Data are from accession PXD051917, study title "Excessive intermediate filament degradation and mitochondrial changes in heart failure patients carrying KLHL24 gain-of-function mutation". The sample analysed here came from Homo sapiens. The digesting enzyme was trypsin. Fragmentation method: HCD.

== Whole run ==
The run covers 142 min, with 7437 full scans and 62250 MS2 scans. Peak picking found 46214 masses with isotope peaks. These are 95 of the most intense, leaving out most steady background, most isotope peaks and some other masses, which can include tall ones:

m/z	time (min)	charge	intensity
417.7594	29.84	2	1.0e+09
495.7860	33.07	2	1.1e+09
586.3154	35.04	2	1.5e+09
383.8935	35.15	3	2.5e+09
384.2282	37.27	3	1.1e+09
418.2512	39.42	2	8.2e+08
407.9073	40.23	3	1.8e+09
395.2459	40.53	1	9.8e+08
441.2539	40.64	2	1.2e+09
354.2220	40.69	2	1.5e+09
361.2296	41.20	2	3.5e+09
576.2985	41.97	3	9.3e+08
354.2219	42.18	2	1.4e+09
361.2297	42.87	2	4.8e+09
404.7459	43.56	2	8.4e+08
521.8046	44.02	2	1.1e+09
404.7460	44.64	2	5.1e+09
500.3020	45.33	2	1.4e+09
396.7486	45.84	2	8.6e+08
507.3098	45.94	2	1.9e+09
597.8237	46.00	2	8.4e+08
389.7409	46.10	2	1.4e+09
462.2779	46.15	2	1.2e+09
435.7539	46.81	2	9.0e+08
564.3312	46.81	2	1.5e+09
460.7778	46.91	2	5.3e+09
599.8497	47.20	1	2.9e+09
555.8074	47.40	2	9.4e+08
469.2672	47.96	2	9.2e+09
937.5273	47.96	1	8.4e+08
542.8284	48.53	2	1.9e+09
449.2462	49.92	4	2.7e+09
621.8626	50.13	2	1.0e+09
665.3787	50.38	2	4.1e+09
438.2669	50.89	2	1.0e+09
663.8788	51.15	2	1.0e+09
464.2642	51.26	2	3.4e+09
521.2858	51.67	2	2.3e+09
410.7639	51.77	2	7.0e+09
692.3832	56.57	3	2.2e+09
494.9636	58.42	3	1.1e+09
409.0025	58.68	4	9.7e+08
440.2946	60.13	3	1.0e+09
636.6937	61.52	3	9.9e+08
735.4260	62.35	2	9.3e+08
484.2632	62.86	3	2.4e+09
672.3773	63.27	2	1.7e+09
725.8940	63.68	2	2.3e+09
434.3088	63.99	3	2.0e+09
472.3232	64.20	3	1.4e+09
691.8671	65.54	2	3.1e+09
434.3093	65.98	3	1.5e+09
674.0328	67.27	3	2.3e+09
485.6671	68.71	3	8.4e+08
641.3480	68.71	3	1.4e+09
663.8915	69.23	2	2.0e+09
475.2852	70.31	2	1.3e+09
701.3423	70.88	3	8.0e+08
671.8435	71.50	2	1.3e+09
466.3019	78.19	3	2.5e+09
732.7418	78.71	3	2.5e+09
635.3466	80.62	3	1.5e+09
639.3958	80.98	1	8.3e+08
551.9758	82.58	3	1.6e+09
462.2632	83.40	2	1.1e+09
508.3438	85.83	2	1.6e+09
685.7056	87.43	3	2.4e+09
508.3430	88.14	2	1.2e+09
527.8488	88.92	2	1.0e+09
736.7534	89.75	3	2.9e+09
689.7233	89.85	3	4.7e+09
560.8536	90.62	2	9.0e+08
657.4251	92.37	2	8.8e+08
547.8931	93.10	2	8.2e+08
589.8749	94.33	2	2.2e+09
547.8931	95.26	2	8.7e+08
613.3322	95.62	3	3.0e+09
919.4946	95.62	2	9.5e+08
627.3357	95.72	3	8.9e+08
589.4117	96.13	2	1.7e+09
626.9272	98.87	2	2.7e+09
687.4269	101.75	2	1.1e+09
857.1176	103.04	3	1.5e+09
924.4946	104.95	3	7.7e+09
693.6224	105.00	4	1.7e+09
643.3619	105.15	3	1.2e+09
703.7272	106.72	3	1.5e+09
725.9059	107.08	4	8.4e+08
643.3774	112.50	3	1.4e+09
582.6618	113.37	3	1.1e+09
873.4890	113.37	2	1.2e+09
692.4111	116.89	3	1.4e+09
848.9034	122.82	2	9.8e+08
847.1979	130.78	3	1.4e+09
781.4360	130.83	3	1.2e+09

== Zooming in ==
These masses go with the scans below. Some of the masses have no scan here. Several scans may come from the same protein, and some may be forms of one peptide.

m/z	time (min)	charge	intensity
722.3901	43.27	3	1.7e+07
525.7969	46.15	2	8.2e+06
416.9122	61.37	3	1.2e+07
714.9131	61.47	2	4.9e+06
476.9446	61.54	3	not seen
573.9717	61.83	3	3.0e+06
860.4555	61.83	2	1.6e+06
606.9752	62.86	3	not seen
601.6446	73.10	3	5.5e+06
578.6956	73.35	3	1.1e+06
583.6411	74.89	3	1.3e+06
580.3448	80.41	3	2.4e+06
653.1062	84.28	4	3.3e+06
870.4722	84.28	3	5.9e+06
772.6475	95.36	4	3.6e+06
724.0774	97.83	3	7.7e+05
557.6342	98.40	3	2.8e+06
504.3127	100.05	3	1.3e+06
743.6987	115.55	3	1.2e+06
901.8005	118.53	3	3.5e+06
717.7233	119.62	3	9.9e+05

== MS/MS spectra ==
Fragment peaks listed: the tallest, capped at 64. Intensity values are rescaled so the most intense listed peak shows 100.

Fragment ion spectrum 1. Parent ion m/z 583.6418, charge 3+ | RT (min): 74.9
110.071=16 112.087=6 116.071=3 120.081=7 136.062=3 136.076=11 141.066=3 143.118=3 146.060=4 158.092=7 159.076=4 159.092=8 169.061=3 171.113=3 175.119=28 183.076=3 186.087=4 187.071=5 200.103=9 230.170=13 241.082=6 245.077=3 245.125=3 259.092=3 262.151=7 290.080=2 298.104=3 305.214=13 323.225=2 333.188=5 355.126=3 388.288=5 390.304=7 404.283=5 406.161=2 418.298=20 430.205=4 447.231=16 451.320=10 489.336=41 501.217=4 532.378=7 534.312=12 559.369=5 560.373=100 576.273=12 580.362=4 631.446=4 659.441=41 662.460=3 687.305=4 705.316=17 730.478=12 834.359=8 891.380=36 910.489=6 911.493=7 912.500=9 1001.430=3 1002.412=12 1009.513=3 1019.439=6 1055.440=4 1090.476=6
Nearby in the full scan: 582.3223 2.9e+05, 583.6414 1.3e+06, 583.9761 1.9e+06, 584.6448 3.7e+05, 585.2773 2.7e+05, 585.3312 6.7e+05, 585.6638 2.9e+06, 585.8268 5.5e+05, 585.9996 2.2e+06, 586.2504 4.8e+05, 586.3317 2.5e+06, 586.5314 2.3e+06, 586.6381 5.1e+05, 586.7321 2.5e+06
Interpretation: (tmtpro)-LAAVAQGEEENASR
Probability: 99%
Runners-up: none
From: GRIP and coiled-coil domain-containing protein 2 (GCC2, Q8IWJ2)
Peak annotations:
ion	m/z
immonium R-NH3	112.087
int AS-H2O	141.066
int AV-CO	143.118
y1-NH3	158.092
int AS	159.076
int GE-H2O	169.061
int AV	171.113
y1	175.119
int QG	186.087
int GE	187.071
int AQ	200.103
int EE-H2O	241.082
y2-NH3	245.125
int EE	259.092
y2	262.151
whole tag	305.214
y3	333.188
a1	390.304
b1	418.298
y4-NH3	430.205
y4	447.231
b2	489.336
y9-H2O²⁺	501.217
a3	532.378
b3	560.373
y5	576.273
a4	631.446
b4	659.441
y6-H2O	687.305
y6	705.316
b5	730.478
y7	834.359
y8	891.380
y9-H2O	1001.430
y9-NH3	1002.412
y9	1019.439
y10	1090.476

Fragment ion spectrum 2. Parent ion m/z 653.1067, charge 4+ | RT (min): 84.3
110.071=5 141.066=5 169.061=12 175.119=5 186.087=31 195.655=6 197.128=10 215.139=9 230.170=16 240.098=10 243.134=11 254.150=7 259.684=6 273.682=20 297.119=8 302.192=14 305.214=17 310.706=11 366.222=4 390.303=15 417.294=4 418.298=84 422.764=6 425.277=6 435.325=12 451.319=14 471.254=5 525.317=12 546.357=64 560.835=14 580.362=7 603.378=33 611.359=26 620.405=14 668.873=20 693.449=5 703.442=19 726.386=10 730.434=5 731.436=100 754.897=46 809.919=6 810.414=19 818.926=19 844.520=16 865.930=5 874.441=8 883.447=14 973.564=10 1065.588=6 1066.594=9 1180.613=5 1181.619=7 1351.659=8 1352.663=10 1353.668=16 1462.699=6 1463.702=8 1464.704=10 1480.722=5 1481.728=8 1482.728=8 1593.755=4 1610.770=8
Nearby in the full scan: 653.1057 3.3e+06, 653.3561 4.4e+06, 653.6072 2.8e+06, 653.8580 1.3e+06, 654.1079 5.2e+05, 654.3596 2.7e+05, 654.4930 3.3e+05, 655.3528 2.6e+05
Interpretation: (tmtpro)-LQGQLEQGDDTAAERLEK(tmtpro)
Probability: 99%
Runners-up: none
From: ATP-binding cassette sub-family F member 1 (ABCF1, Q8NE71)
Peak annotations:
ion	m/z
int QG	186.087
int LE-CO	215.139
int LE	243.134
whole tag	305.214
a1	390.303
b1	418.298
y4²⁺	425.277
y1	451.319
y6²⁺	525.317
b2	546.357
y7²⁺	560.835
y2	580.362
b3	603.378
y8²⁺	611.359
y9²⁺	668.873
y3	693.449
a4	703.442
y10²⁺	726.386
b4	731.436
y11²⁺	754.897
y12-H2O²⁺	809.919
y12-NH3²⁺	810.414
y12²⁺	818.926
b5	844.520
y13-H2O²⁺	874.441
y13²⁺	883.447
b6	973.564

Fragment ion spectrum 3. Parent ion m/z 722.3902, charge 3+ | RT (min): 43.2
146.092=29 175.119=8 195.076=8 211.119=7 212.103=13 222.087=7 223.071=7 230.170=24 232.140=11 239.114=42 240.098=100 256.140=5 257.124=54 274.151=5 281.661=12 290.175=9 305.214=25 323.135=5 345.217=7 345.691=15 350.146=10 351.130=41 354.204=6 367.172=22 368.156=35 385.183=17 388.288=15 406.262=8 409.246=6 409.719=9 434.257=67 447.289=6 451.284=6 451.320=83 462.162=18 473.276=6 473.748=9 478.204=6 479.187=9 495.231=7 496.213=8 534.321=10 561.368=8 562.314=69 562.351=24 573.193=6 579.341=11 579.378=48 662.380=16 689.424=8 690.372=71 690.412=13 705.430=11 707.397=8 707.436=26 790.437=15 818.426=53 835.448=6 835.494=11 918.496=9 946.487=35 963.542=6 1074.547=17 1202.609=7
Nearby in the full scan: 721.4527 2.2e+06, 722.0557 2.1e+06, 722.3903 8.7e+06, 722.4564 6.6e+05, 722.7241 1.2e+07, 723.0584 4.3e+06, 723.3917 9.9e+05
Interpretation: (tmtpro)-EQQQQQQQQQQK(tmtpro)
Probability: 99%
Runners-up: none
From: ATP-binding cassette sub-family F member 1 (ABCF1, Q8NE71) (or a close relative)
Peak annotations:
ion	m/z
int QQ	257.124
whole tag	305.214
int QQQ	385.183
a1	406.262
b1	434.257
y1	451.320
a2	534.321
y2-H2O	561.368
b2	562.314
y2-NH3	562.351
y2	579.378
a3	662.380
y3-H2O	689.424
b3	690.372
y3-NH3	690.412
y3	707.436
a4	790.437
b4	818.426
y4	835.494
a5	918.496
b5	946.487
b6	1074.547
b7	1202.609

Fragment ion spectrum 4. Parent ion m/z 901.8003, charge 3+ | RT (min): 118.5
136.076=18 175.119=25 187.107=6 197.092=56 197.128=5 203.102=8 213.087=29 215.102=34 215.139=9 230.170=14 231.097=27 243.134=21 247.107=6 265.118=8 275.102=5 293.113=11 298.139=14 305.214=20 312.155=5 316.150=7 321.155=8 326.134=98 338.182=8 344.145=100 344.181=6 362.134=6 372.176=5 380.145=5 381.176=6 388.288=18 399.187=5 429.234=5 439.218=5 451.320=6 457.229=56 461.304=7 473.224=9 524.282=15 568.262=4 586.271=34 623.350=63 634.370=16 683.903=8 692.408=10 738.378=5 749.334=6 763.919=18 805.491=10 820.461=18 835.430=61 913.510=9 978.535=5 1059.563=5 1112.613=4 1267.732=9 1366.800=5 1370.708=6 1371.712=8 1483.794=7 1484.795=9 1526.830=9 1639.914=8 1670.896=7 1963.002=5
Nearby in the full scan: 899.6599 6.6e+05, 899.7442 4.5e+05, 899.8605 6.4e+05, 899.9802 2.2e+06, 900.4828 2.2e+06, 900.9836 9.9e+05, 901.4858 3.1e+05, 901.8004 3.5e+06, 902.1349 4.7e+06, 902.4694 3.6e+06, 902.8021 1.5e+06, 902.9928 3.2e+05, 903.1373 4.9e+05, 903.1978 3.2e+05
Interpretation: (ac)-ATELEYESVLC(cam)VK(tmtpro)PDVSVYR
Probability: 99%
Runners-up: none
From: Adaptin ear-binding coat-associated protein 1 (NECAP1, Q8NC96)
Peak annotations:
ion	m/z
immonium Y	136.076
y1	175.119
a2	187.107
b2-H2O	197.092
int TE-CO	203.102
int PD	213.087
b2	215.102
int EL-CO	215.139
int TE	231.097
int EL	243.134
int EY-CO	265.118
int EY-H2O	275.102
int EY	293.113
whole tag	305.214
int PDV	312.155
a3	316.150
y2-NH3	321.155
b3-H2O	326.134
y2	338.182
b3	344.145
int TEL	344.181
int YES-H2O	362.134
int ELE	372.176
int YES	380.145
int PDVS	399.187
a4	429.234
b4-H2O	439.218
b4	457.229
int TELE	473.224
y4	524.282
b5-H2O	568.262
b5	586.271
y5	623.350
y8²⁺	634.370
y9²⁺	683.903
int C(cam)VK(tmtpro)	692.408
y6	738.378
b6	749.334
y10²⁺	763.919
int LC(cam)VK(tmtpro)	805.491
y11²⁺	820.461
y7	835.430
y13²⁺	913.510
y15²⁺	1059.563
y8	1267.732
y9	1366.800
y10	1526.830
y11	1639.914

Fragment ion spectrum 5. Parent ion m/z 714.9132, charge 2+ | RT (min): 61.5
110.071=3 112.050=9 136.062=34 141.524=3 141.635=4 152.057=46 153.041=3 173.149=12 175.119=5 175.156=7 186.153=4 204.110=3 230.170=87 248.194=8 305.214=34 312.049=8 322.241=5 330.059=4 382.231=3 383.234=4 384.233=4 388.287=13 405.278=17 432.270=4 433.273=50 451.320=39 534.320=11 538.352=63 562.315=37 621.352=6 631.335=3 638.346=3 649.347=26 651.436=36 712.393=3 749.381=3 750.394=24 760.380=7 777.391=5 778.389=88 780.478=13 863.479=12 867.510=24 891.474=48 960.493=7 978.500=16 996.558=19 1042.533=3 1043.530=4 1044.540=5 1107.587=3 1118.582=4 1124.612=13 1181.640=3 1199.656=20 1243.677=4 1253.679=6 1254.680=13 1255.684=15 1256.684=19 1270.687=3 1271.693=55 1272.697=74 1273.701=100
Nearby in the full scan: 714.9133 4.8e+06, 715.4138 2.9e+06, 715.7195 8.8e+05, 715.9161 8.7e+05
Interpretation: (tmtpro)-QESEISK(tmtpro)
Probability: 99%
Runners-up: none
From: Adaptin ear-binding coat-associated protein 1 (NECAP1, Q8NC96)
Peak annotations:
ion	m/z
whole tag	305.214
y4-NH3²⁺	382.231
a1	405.278
b1	433.273
y1	451.320
a2	534.320
y2	538.352
b2	562.315
a3	621.352
b3-H2O	631.335
b3	649.347
y3	651.436
a4	750.394
b4-H2O	760.380
b4	778.389
y4	780.478
a5	863.479
y5	867.510
b5	891.474
b6-H2O	960.493
b6	978.500
y6	996.558

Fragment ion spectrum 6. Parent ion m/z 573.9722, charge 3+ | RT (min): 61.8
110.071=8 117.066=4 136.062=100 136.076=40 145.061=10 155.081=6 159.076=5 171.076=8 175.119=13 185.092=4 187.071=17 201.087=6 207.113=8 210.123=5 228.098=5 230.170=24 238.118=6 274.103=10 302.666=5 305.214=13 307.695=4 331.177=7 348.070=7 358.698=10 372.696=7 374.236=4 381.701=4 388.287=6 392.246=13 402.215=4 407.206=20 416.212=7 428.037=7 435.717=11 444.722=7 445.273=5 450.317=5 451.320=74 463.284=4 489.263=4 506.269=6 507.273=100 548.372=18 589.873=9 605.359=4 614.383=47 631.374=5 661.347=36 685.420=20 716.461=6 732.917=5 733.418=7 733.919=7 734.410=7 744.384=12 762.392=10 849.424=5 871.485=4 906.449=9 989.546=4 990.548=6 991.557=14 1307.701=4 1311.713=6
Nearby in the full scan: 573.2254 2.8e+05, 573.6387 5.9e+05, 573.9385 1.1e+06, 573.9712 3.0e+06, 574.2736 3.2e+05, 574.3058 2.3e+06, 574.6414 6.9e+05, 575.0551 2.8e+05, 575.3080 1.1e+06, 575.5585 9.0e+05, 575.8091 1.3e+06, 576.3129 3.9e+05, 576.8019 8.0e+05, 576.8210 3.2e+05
Interpretation: (tmtpro)-SDPGTSGEAYK(tmtpro)
Probability: 99%
Runners-up: none
From: Presenilin-associated rhomboid-like protein, mitochondrial (PARL, Q9H300)
Peak annotations:
ion	m/z
int SG-CO	117.066
immonium Y	136.076
int SG	145.061
int PG	155.081
int GT	159.076
int GE	187.071
int EA	201.087
int SGE	274.103
whole tag	305.214
y2²⁺	307.695
b1	392.246
y1	451.320
b2-H2O	489.263
b2	507.273
y2	614.383
b4	661.347
y3	685.420
b5-H2O	744.384
b5	762.392
b6	849.424
y5	871.485
b7	906.449

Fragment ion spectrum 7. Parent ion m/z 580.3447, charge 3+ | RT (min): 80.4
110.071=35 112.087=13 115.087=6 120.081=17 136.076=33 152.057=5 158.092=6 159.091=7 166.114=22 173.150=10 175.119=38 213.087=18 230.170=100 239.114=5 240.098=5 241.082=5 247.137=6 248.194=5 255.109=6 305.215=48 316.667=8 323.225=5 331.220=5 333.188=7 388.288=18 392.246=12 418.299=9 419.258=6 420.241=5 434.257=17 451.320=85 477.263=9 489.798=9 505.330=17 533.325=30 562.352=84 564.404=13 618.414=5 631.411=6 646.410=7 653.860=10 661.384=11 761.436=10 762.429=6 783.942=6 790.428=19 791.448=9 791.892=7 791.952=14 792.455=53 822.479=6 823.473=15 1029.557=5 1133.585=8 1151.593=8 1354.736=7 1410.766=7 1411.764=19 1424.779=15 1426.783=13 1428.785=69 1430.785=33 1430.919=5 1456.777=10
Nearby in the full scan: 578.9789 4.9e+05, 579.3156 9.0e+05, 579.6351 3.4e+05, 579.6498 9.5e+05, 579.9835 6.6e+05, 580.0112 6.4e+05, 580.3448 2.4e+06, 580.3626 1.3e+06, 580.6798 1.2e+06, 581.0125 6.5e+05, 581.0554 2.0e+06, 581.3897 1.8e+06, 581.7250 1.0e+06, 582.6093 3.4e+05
Interpretation: (tmtpro)-EVIDRELEK(tmtpro)
Probability: 95%
Runners-up: none
From: Procollagen galactosyltransferase 2 (COLGALT2, Q8IYK4)
Peak annotations:
ion	m/z
immonium R-NH3	112.087
whole tag	305.215
b1	434.257
y1	451.320
y5²⁺	489.798
a2	505.330
b2	533.325
y2-H2O	562.352
a3	618.414
b3	646.410
b4	761.436
b6-NH3	1029.557

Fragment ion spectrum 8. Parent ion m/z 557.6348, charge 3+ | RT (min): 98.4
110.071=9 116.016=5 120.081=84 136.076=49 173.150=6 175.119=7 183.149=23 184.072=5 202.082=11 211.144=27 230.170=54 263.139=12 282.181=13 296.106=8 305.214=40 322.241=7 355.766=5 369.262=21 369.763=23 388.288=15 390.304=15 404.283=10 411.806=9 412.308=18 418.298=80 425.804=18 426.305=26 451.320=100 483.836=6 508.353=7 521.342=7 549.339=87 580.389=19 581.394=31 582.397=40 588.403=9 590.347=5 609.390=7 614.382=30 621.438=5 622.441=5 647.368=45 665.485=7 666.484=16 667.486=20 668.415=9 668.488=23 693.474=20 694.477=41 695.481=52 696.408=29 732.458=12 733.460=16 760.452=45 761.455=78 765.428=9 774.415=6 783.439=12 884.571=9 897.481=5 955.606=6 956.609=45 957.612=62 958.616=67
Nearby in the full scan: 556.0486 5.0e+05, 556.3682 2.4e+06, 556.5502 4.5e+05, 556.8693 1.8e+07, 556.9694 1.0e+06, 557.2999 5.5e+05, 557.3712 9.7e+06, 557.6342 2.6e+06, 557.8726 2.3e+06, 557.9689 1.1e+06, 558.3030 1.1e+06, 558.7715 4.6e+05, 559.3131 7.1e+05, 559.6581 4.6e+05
Interpretation: (tmtpro)-LMFSNC(cam)YK(tmtpro)
Probability: 99%
Runners-up: none
From: Bromodomain-containing protein 3 (BRD3, Q15059) (or a close relative)
Peak annotations:
ion	m/z
immonium F	120.081
immonium Y	136.076
whole tag	305.214
a1	390.304
b1	418.298
y1	451.320
a2	521.342
b2	549.339
y2	614.382
a3	668.415
b3	696.408
b4-H2O	765.428
y3	774.415
b4	783.439
b5	897.481

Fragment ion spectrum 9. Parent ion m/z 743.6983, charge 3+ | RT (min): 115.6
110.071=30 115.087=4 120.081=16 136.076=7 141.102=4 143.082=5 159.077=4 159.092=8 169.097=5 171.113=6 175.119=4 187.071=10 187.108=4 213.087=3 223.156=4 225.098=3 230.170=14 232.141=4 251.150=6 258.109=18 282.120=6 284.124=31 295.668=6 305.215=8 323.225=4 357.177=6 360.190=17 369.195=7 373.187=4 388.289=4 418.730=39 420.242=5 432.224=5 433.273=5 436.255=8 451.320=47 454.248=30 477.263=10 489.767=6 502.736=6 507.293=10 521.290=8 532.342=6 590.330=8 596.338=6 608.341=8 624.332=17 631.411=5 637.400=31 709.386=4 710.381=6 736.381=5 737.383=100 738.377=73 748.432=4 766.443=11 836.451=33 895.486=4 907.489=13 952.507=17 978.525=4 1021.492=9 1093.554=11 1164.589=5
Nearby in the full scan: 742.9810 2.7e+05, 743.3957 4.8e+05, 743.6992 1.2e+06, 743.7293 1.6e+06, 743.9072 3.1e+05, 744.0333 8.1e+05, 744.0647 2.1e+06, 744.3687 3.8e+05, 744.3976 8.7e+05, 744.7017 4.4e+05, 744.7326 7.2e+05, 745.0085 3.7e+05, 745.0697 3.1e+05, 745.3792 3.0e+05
Interpretation: (tmtpro)-DGFNPADVEAGLYGSHLY
Probability: 50%
Runners-up: none
From: Methanethiol oxidase (SELENBP1, Q13228), if the peptide is right
Peak annotations:
ion	m/z
immonium H	110.071
immonium F	120.081
immonium Y	136.076
int EAG	258.109
int GSH	282.120
int PAD	284.124
whole tag	305.215
int VEAG	357.177
b1	420.242
y3	432.224
b2	477.263
a3	596.338
b3	624.332
a4	710.381
b4	738.377
b7	1021.492

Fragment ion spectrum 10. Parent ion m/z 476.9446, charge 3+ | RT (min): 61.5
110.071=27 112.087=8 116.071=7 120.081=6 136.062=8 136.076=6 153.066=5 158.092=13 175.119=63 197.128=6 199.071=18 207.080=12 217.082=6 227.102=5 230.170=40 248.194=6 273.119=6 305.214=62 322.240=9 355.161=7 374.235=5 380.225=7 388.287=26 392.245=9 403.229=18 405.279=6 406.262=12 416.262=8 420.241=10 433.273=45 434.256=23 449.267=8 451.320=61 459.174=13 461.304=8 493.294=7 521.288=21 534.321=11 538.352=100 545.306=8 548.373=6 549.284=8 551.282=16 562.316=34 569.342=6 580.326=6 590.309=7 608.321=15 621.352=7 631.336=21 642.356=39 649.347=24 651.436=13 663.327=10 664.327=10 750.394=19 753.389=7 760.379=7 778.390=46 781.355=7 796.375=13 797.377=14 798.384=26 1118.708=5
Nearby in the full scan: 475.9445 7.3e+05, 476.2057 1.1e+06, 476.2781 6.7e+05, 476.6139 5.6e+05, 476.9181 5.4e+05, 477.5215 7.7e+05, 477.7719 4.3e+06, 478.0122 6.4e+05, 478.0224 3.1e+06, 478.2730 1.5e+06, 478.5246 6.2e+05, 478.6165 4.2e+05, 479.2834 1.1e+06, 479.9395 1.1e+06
Same neutral mass as scan 5, in a different charge state and at about the same time. The peaks in common include that scan's b1, b2, b3, b4, y1, y2 and y3.
Interpretation: (tmtpro)-QESEISK(tmtpro)
Probability: 98%
Runners-up: none
From: Adaptin ear-binding coat-associated protein 1 (NECAP1, Q8NC96)
Peak annotations:
ion	m/z
whole tag	305.214
a1	405.279
b1	433.273
y5²⁺	434.256
y1	451.320
a2	534.321
y2	538.352
b2	562.316
a3	621.352
b3-H2O	631.336
b3	649.347
y3	651.436
a4	750.394
b4-H2O	760.379
b4	778.390
Likely also present: (tmtpro)-SESPK(tmtpro)EPEQLR, charge 4, m/z 477.77; its peaks: y1 175.119, y3 416.262, b2 521.288, y4 545.306, b3 608.321, y5 642.356

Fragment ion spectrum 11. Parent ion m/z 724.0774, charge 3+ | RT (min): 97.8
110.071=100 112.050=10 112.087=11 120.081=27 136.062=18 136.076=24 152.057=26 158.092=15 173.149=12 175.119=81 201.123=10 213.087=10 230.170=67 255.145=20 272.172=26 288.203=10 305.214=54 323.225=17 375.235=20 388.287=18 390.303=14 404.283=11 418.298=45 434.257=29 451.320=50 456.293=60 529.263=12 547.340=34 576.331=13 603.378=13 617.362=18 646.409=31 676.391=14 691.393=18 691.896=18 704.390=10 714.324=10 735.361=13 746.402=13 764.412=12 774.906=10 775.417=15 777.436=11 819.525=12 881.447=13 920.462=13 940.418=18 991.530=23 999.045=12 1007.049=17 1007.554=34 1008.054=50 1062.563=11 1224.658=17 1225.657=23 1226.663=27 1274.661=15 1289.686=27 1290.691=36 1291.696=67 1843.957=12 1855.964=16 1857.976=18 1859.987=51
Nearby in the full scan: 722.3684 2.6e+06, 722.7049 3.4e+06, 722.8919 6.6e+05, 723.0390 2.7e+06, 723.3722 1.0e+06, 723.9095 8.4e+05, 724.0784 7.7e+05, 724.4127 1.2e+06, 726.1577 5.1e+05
Interpretation: (tmtpro)-ETQTVK(tmtpro)EELESLR
Probability: 90%
Runners-up: none
From: GRIP and coiled-coil domain-containing protein 2 (GCC2, Q8IWJ2)
Peak annotations:
ion	m/z
immonium R-NH3	112.087
y1-NH3	158.092
y1	175.119
y2	288.203
whole tag	305.214
y3	375.235
b1	434.257
y5	617.362
y6	746.402
b4	764.412
b8²⁺	777.436

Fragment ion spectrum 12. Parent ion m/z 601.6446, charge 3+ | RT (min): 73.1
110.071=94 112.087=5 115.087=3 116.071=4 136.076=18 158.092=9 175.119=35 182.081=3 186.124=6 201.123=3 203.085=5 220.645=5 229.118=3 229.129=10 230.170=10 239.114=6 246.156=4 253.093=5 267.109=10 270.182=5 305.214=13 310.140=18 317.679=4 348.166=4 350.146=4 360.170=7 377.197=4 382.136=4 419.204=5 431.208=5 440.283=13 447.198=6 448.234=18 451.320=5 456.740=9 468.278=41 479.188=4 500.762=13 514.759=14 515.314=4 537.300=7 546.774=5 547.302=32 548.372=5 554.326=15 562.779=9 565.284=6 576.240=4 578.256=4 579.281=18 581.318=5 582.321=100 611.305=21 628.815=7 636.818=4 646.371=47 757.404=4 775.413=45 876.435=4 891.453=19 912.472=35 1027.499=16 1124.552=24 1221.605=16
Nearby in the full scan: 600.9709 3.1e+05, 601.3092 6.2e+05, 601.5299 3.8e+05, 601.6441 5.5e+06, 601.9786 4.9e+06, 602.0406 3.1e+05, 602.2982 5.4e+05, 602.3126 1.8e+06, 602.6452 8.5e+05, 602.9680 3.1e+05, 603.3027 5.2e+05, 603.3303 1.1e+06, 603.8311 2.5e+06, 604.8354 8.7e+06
Interpretation: (tmtpro)-YNPPDHEVVAMAR
Probability: 99%
Runners-up: none
From: Bromodomain-containing protein 3 (BRD3, Q15059) (or a close relative)
Peak annotations:
ion	m/z
immonium H	110.071
immonium R-NH3	112.087
immonium Y	136.076
y1-NH3	158.092
y1	175.119
int EV-CO	201.123
int AM	203.085
int EV	229.118
y2-NH3	229.129
int HE-CO	239.114
y2	246.156
int DH	253.093
int HE	267.109
int VVA	270.182
whole tag	305.214
int PPD	310.140
int PDH	350.146
y3-NH3	360.170
y3	377.197
int DHE	382.136
y4-NH3	431.208
a1	440.283
int PPDH	447.198
y4	448.234
y8²⁺	456.740
b1	468.278
int PDHE	479.188
b6²⁺	514.759
y5	547.302
a2	554.326
y10²⁺	562.779
int PPDHE	576.240
int PDHEV	578.256
b7²⁺	579.281
b2	582.321
y11²⁺	611.305
b8²⁺	628.815
y6	646.371
y7-H2O	757.404
y7	775.413
b5	891.453
y8	912.472
y9	1027.499
y10	1124.552
y11	1221.605

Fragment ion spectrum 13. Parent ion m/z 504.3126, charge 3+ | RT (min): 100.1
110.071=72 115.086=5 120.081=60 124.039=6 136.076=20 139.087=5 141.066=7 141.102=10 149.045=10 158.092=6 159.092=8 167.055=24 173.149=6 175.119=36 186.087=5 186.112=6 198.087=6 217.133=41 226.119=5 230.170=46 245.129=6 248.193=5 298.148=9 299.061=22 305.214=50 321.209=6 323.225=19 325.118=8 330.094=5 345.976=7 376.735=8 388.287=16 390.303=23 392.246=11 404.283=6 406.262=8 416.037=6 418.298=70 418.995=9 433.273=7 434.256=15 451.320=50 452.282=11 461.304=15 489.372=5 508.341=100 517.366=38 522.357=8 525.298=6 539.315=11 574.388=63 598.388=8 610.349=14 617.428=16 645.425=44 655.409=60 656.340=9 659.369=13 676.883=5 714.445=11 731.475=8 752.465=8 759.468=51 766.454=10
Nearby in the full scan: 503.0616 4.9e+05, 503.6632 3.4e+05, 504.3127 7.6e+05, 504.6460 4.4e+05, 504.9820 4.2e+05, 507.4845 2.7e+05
Interpretation: (tmtpro)-LVGANPFGK(tmtpro)
Probability: 99%
Runners-up: none
From: Procollagen galactosyltransferase 2 (COLGALT2, Q8IYK4)
Peak annotations:
ion	m/z
immonium F	120.081
int AN-CO	158.092
int AN	186.087
int PF-CO	217.133
int PF	245.129
whole tag	305.214
y4²⁺	376.735
a1	390.303
b1	418.298
y1	451.320
a2	489.372
y2	508.341
b2	517.366
b3	574.388
a4	617.428
b4	645.425
y3	655.409
a5	731.475
y4	752.465
b5	759.468

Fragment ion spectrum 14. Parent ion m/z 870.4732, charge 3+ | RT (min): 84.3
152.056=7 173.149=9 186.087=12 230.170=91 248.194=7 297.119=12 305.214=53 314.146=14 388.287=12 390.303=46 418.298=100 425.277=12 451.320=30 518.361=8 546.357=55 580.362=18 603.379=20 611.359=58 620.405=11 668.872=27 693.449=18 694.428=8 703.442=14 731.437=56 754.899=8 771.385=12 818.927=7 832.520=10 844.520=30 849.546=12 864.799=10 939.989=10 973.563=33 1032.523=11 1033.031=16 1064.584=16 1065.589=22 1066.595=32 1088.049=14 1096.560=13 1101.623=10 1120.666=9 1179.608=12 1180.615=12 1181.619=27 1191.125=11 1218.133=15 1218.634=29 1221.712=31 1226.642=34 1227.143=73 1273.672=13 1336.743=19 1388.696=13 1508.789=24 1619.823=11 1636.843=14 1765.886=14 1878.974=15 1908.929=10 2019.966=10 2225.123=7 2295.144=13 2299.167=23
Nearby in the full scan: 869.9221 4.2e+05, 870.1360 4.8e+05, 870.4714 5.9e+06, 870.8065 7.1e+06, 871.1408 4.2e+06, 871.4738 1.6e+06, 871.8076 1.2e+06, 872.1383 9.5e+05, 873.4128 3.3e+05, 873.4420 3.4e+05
The same neutral mass as scan 2, at another charge and at about the same time. Recurring here: scan 2's y1, y2, y3, y4²⁺, y8²⁺, y9²⁺, y11²⁺ and y12²⁺.
Interpretation: (tmtpro)-LQGQLEQGDDTAAERLEK(tmtpro)
Probability: 99%
Runners-up: none
From: ATP-binding cassette sub-family F member 1 (ABCF1, Q8NE71)
Peak annotations:
ion	m/z
int QG	186.087
whole tag	305.214
int QGQ	314.146
a1	390.303
b1	418.298
y4²⁺	425.277
y1	451.320
a2	518.361
b2	546.357
y2	580.362
b3	603.379
y8²⁺	611.359
y9²⁺	668.872
y3	693.449
a4	703.442
b4	731.437
y11²⁺	754.899
y12²⁺	818.927
y4-NH3	832.520
b5	844.520
y4	849.546
p-NH3³⁺	864.799
y14²⁺	939.989
b6	973.563
y16²⁺	1032.523
y16²⁺ isotope	1033.031
y17-NH3²⁺	1088.049
y17²⁺	1096.560
b7	1101.623
y7	1120.666
y8	1221.712
b9	1273.672
y9	1336.743
b10	1388.696
y11	1508.789
y12-NH3	1619.823
y12	1636.843
y13	1765.886
y14	1878.974

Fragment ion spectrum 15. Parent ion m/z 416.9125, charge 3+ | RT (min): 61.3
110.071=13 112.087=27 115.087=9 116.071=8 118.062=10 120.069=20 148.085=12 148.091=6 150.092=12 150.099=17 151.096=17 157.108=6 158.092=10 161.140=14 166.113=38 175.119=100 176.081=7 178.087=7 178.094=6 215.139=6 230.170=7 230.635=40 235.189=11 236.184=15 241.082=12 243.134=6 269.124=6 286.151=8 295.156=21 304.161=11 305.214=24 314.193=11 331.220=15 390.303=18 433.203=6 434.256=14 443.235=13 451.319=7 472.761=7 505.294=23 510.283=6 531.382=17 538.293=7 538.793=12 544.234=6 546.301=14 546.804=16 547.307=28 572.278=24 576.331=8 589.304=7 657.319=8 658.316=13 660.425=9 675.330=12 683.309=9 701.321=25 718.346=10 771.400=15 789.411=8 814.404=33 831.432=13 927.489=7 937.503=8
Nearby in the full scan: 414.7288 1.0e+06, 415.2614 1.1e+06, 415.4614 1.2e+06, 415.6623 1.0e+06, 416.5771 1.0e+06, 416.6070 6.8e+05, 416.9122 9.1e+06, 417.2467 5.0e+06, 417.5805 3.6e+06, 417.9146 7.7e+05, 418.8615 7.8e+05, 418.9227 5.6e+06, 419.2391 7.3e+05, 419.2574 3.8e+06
Interpretation: (tmtpro)-LLEEERR
Probability: 99%
Runners-up: none
From: ATP-binding cassette sub-family F member 1 (ABCF1, Q8NE71) (or a close relative)
Peak annotations:
ion	m/z
immonium R-NH3	112.087
y1-H2O	157.108
y1-NH3	158.092
y2²⁺	166.113
y1	175.119
int LE-CO	215.139
y3²⁺	230.635
int LE	243.134
y4-H2O²⁺	286.151
y4²⁺	295.156
whole tag	305.214
y2-NH3	314.193
y2	331.220
a1	390.303
y3-NH3	443.235
b2	531.382
int EEER	544.234
y4-NH3	572.278
y4	589.304
b3	660.425
y5-NH3	701.321
y5	718.346
y6-NH3	814.404
y6	831.432

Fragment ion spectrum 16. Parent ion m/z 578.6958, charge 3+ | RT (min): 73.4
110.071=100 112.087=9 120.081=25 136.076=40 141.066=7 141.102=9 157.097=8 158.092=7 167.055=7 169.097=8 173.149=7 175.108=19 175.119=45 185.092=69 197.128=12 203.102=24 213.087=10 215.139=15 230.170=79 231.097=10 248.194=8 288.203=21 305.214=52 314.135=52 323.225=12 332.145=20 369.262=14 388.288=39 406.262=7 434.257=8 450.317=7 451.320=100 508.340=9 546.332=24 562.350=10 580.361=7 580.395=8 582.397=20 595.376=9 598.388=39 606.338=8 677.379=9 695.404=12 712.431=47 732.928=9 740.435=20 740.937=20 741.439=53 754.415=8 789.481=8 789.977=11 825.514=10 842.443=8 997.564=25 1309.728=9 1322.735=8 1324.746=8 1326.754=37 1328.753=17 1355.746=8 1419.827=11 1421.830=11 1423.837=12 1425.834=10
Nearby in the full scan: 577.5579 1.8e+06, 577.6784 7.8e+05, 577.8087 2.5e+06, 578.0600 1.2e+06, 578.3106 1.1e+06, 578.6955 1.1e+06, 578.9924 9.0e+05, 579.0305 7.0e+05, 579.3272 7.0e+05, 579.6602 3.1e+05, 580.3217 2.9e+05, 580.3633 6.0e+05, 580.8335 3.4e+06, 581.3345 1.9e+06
Interpretation: (tmtpro)-K(tmtpro)PFSASGK(tmtpro)
Probability: 90%
Runners-up: none
From: Bromodomain-containing protein 3 (BRD3, Q15059)
Peak annotations:
ion	m/z
immonium F	120.081
whole tag	305.214
b1²⁺	369.262
y1	451.320
y2	508.340
y3	595.376
y7	997.564

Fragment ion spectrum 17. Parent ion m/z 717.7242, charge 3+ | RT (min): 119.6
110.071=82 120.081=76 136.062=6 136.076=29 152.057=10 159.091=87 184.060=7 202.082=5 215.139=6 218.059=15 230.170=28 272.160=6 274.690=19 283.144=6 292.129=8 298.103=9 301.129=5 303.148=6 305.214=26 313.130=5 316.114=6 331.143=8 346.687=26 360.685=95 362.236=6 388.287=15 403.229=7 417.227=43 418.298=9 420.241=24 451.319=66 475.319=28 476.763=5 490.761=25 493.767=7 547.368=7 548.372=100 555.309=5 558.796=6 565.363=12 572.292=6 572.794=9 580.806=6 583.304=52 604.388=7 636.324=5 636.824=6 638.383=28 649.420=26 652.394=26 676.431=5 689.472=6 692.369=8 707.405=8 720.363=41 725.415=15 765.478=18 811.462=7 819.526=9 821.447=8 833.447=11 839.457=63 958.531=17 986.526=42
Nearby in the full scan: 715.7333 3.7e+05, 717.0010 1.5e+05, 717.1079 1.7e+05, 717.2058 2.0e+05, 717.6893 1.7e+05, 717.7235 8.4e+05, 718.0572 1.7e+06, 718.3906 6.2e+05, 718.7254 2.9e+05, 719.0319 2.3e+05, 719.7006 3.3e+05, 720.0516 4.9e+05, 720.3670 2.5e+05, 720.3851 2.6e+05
Interpretation: (tmtpro)-GLYSNFWC(cam)GITPK(tmtpro)
Probability: 99%
Runners-up: none
From: Procollagen galactosyltransferase 2 (COLGALT2, Q8IYK4)
Peak annotations:
ion	m/z
immonium F	120.081
immonium Y	136.076
immonium W	159.091
int SN	202.082
int IT	215.139
int C(cam)G	218.059
int GIT	272.160
y2²⁺	274.690
whole tag	305.214
int C(cam)GI	331.143
b1	362.236
y1	451.319
b2	475.319
y2	548.372
b3	638.383
y3	649.420
b4-H2O	707.405
b4	725.415
a5	811.462
y5	819.526
b5-H2O	821.447
b5	839.457
a6	958.531
b6	986.526

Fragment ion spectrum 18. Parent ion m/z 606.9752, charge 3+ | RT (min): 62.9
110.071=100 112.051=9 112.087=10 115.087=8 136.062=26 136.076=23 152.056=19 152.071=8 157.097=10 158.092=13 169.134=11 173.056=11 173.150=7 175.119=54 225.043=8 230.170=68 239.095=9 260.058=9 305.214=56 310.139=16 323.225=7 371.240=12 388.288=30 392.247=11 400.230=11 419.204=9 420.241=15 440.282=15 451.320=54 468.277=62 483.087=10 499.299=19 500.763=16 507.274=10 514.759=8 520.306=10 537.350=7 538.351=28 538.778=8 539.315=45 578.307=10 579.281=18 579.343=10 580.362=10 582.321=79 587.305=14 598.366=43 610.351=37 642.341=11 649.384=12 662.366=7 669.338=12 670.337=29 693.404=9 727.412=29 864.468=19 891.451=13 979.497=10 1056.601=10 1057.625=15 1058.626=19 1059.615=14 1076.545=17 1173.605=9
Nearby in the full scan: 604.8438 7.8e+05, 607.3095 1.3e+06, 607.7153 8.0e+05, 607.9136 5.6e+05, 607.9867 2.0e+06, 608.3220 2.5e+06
Relative to scan 12, this peptide measures about 15.99 Da heavier. Recurring here: scan 12's b1, b2, b5, b6²⁺, b7²⁺ and y1. Moved by the same mass: scan 12's y6 to 662.366.
Interpretation: (tmtpro)-YNPPDHEVVAM(ox)AR
Probability: 99%
Runners-up: none
From: Bromodomain-containing protein 3 (BRD3, Q15059) (or a close relative)
Peak annotations:
ion	m/z
immonium H	110.071
immonium R-NH3	112.087
immonium Y	136.076
y1-NH3	158.092
y1	175.119
whole tag	305.214
int PPD	310.139
y4-CH4SO	400.230
a1	440.282
b1	468.277
y5-CH4SO	499.299
b6²⁺	514.759
b7²⁺	579.281
b2	582.321
y6-CH4SO	598.366
y6	662.366
b9-H2O²⁺	669.338
y7-CH4SO	727.412
y8-CH4SO	864.468
b5	891.451
y9-CH4SO	979.497
y10-CH4SO	1076.545
y11-CH4SO	1173.605

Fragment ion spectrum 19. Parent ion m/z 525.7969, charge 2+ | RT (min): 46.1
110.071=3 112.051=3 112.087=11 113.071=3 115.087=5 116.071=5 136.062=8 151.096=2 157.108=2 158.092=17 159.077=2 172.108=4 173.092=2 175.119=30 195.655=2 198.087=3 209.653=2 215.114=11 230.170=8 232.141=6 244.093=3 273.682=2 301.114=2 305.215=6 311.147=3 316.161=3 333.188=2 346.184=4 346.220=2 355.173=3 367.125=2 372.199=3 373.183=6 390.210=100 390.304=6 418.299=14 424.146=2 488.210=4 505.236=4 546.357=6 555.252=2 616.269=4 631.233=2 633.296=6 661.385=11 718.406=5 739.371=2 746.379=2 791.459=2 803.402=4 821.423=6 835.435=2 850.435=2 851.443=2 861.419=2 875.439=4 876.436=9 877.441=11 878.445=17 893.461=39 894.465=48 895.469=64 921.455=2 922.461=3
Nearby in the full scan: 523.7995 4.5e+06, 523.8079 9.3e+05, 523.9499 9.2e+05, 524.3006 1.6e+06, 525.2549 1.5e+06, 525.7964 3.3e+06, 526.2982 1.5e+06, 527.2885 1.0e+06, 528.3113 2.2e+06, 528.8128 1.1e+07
Interpretation: (tmtpro)-IQDGTGR
Probability: 99%
Runners-up: none
From: Adaptin ear-binding coat-associated protein 1 (NECAP1, Q8NC96)
Peak annotations:
ion	m/z
immonium R-NH3	112.087
y1-H2O	157.108
y1-NH3	158.092
int GT	159.077
y1	175.119
y2-NH3	215.114
y2	232.141
int QD	244.093
int QDG	301.114
whole tag	305.215
y3-NH3	316.161
y3	333.188
y4-H2O	372.199
y4-NH3	373.183
y4	390.210
a1	390.304
b1	418.299
y5-NH3	488.210
y5	505.236
b2	546.357
y6-NH3	616.269
y6	633.296
b3	661.385
b4	718.406

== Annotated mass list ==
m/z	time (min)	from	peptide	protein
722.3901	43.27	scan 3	(tmtpro)-EQQQQQQQQQQK(tmtpro)	ABCF1 (or a close relative)
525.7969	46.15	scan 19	(tmtpro)-IQDGTGR	NECAP1
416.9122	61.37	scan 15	(tmtpro)-LLEEERR	ABCF1 (or a close relative)
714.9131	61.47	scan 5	(tmtpro)-QESEISK(tmtpro)	NECAP1
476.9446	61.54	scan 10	(tmtpro)-QESEISK(tmtpro)	NECAP1
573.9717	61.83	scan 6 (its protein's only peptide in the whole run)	(tmtpro)-SDPGTSGEAYK(tmtpro)	PARL (rests on one peptide)
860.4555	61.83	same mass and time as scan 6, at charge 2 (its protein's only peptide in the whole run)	(tmtpro)-SDPGTSGEAYK(tmtpro)	PARL (rests on one peptide)
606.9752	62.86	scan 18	(tmtpro)-YNPPDHEVVAM(ox)AR	BRD3 (or a close relative)
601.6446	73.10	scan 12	(tmtpro)-YNPPDHEVVAMAR	BRD3 (or a close relative)
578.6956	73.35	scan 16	(tmtpro)-K(tmtpro)PFSASGK(tmtpro)	BRD3
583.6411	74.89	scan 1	(tmtpro)-LAAVAQGEEENASR	GCC2
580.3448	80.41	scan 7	(tmtpro)-EVIDRELEK(tmtpro)	COLGALT2
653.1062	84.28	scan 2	(tmtpro)-LQGQLEQGDDTAAERLEK(tmtpro)	ABCF1
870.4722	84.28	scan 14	(tmtpro)-LQGQLEQGDDTAAERLEK(tmtpro)	ABCF1
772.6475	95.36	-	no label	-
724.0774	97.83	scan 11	(tmtpro)-ETQTVK(tmtpro)EELESLR	GCC2
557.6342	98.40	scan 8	(tmtpro)-LMFSNC(cam)YK(tmtpro)	BRD3 (or a close relative)
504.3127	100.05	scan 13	(tmtpro)-LVGANPFGK(tmtpro)	COLGALT2
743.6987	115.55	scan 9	(tmtpro)-DGFNPADVEAGLYGSHLY (uncertain)	SELENBP1, if the peptide is right
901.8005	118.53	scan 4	(ac)-ATELEYESVLC(cam)VK(tmtpro)PDVSVYR	NECAP1
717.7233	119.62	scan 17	(tmtpro)-GLYSNFWC(cam)GITPK(tmtpro)	COLGALT2

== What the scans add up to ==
- Scans 1 and 11: 2 peptides of GRIP and coiled-coil domain-containing protein 2 (GCC2, Q8IWJ2). These scans cover residues 987-999 and 1656-1669 of its 1684 residues.
- Scans 2, 3, 14 and 15: 3 peptides of ATP-binding cassette sub-family F member 1 (ABCF1, Q8NE71). These scans cover residues 63-74 and 390-414 of its 845 residues. 2 of the peptides could also come from a close relative.
- Scans 4, 5, 10 and 19: 3 peptides of Adaptin ear-binding coat-associated protein 1 (NECAP1, Q8NC96). These scans cover residues 2-21, 96-102 and 132-138 of its 275 residues.
- Scans 7, 13 and 17: 3 peptides of Procollagen galactosyltransferase 2 (COLGALT2, Q8IYK4). These scans cover residues 197-209, 423-431 and 510-518 of its 626 residues.
- Scans 8, 12, 16 and 18: 3 peptides of Bromodomain-containing protein 3 (BRD3, Q15059). These scans cover residues 382-402 and 643-650 of its 726 residues. 2 of the peptides could also come from a close relative.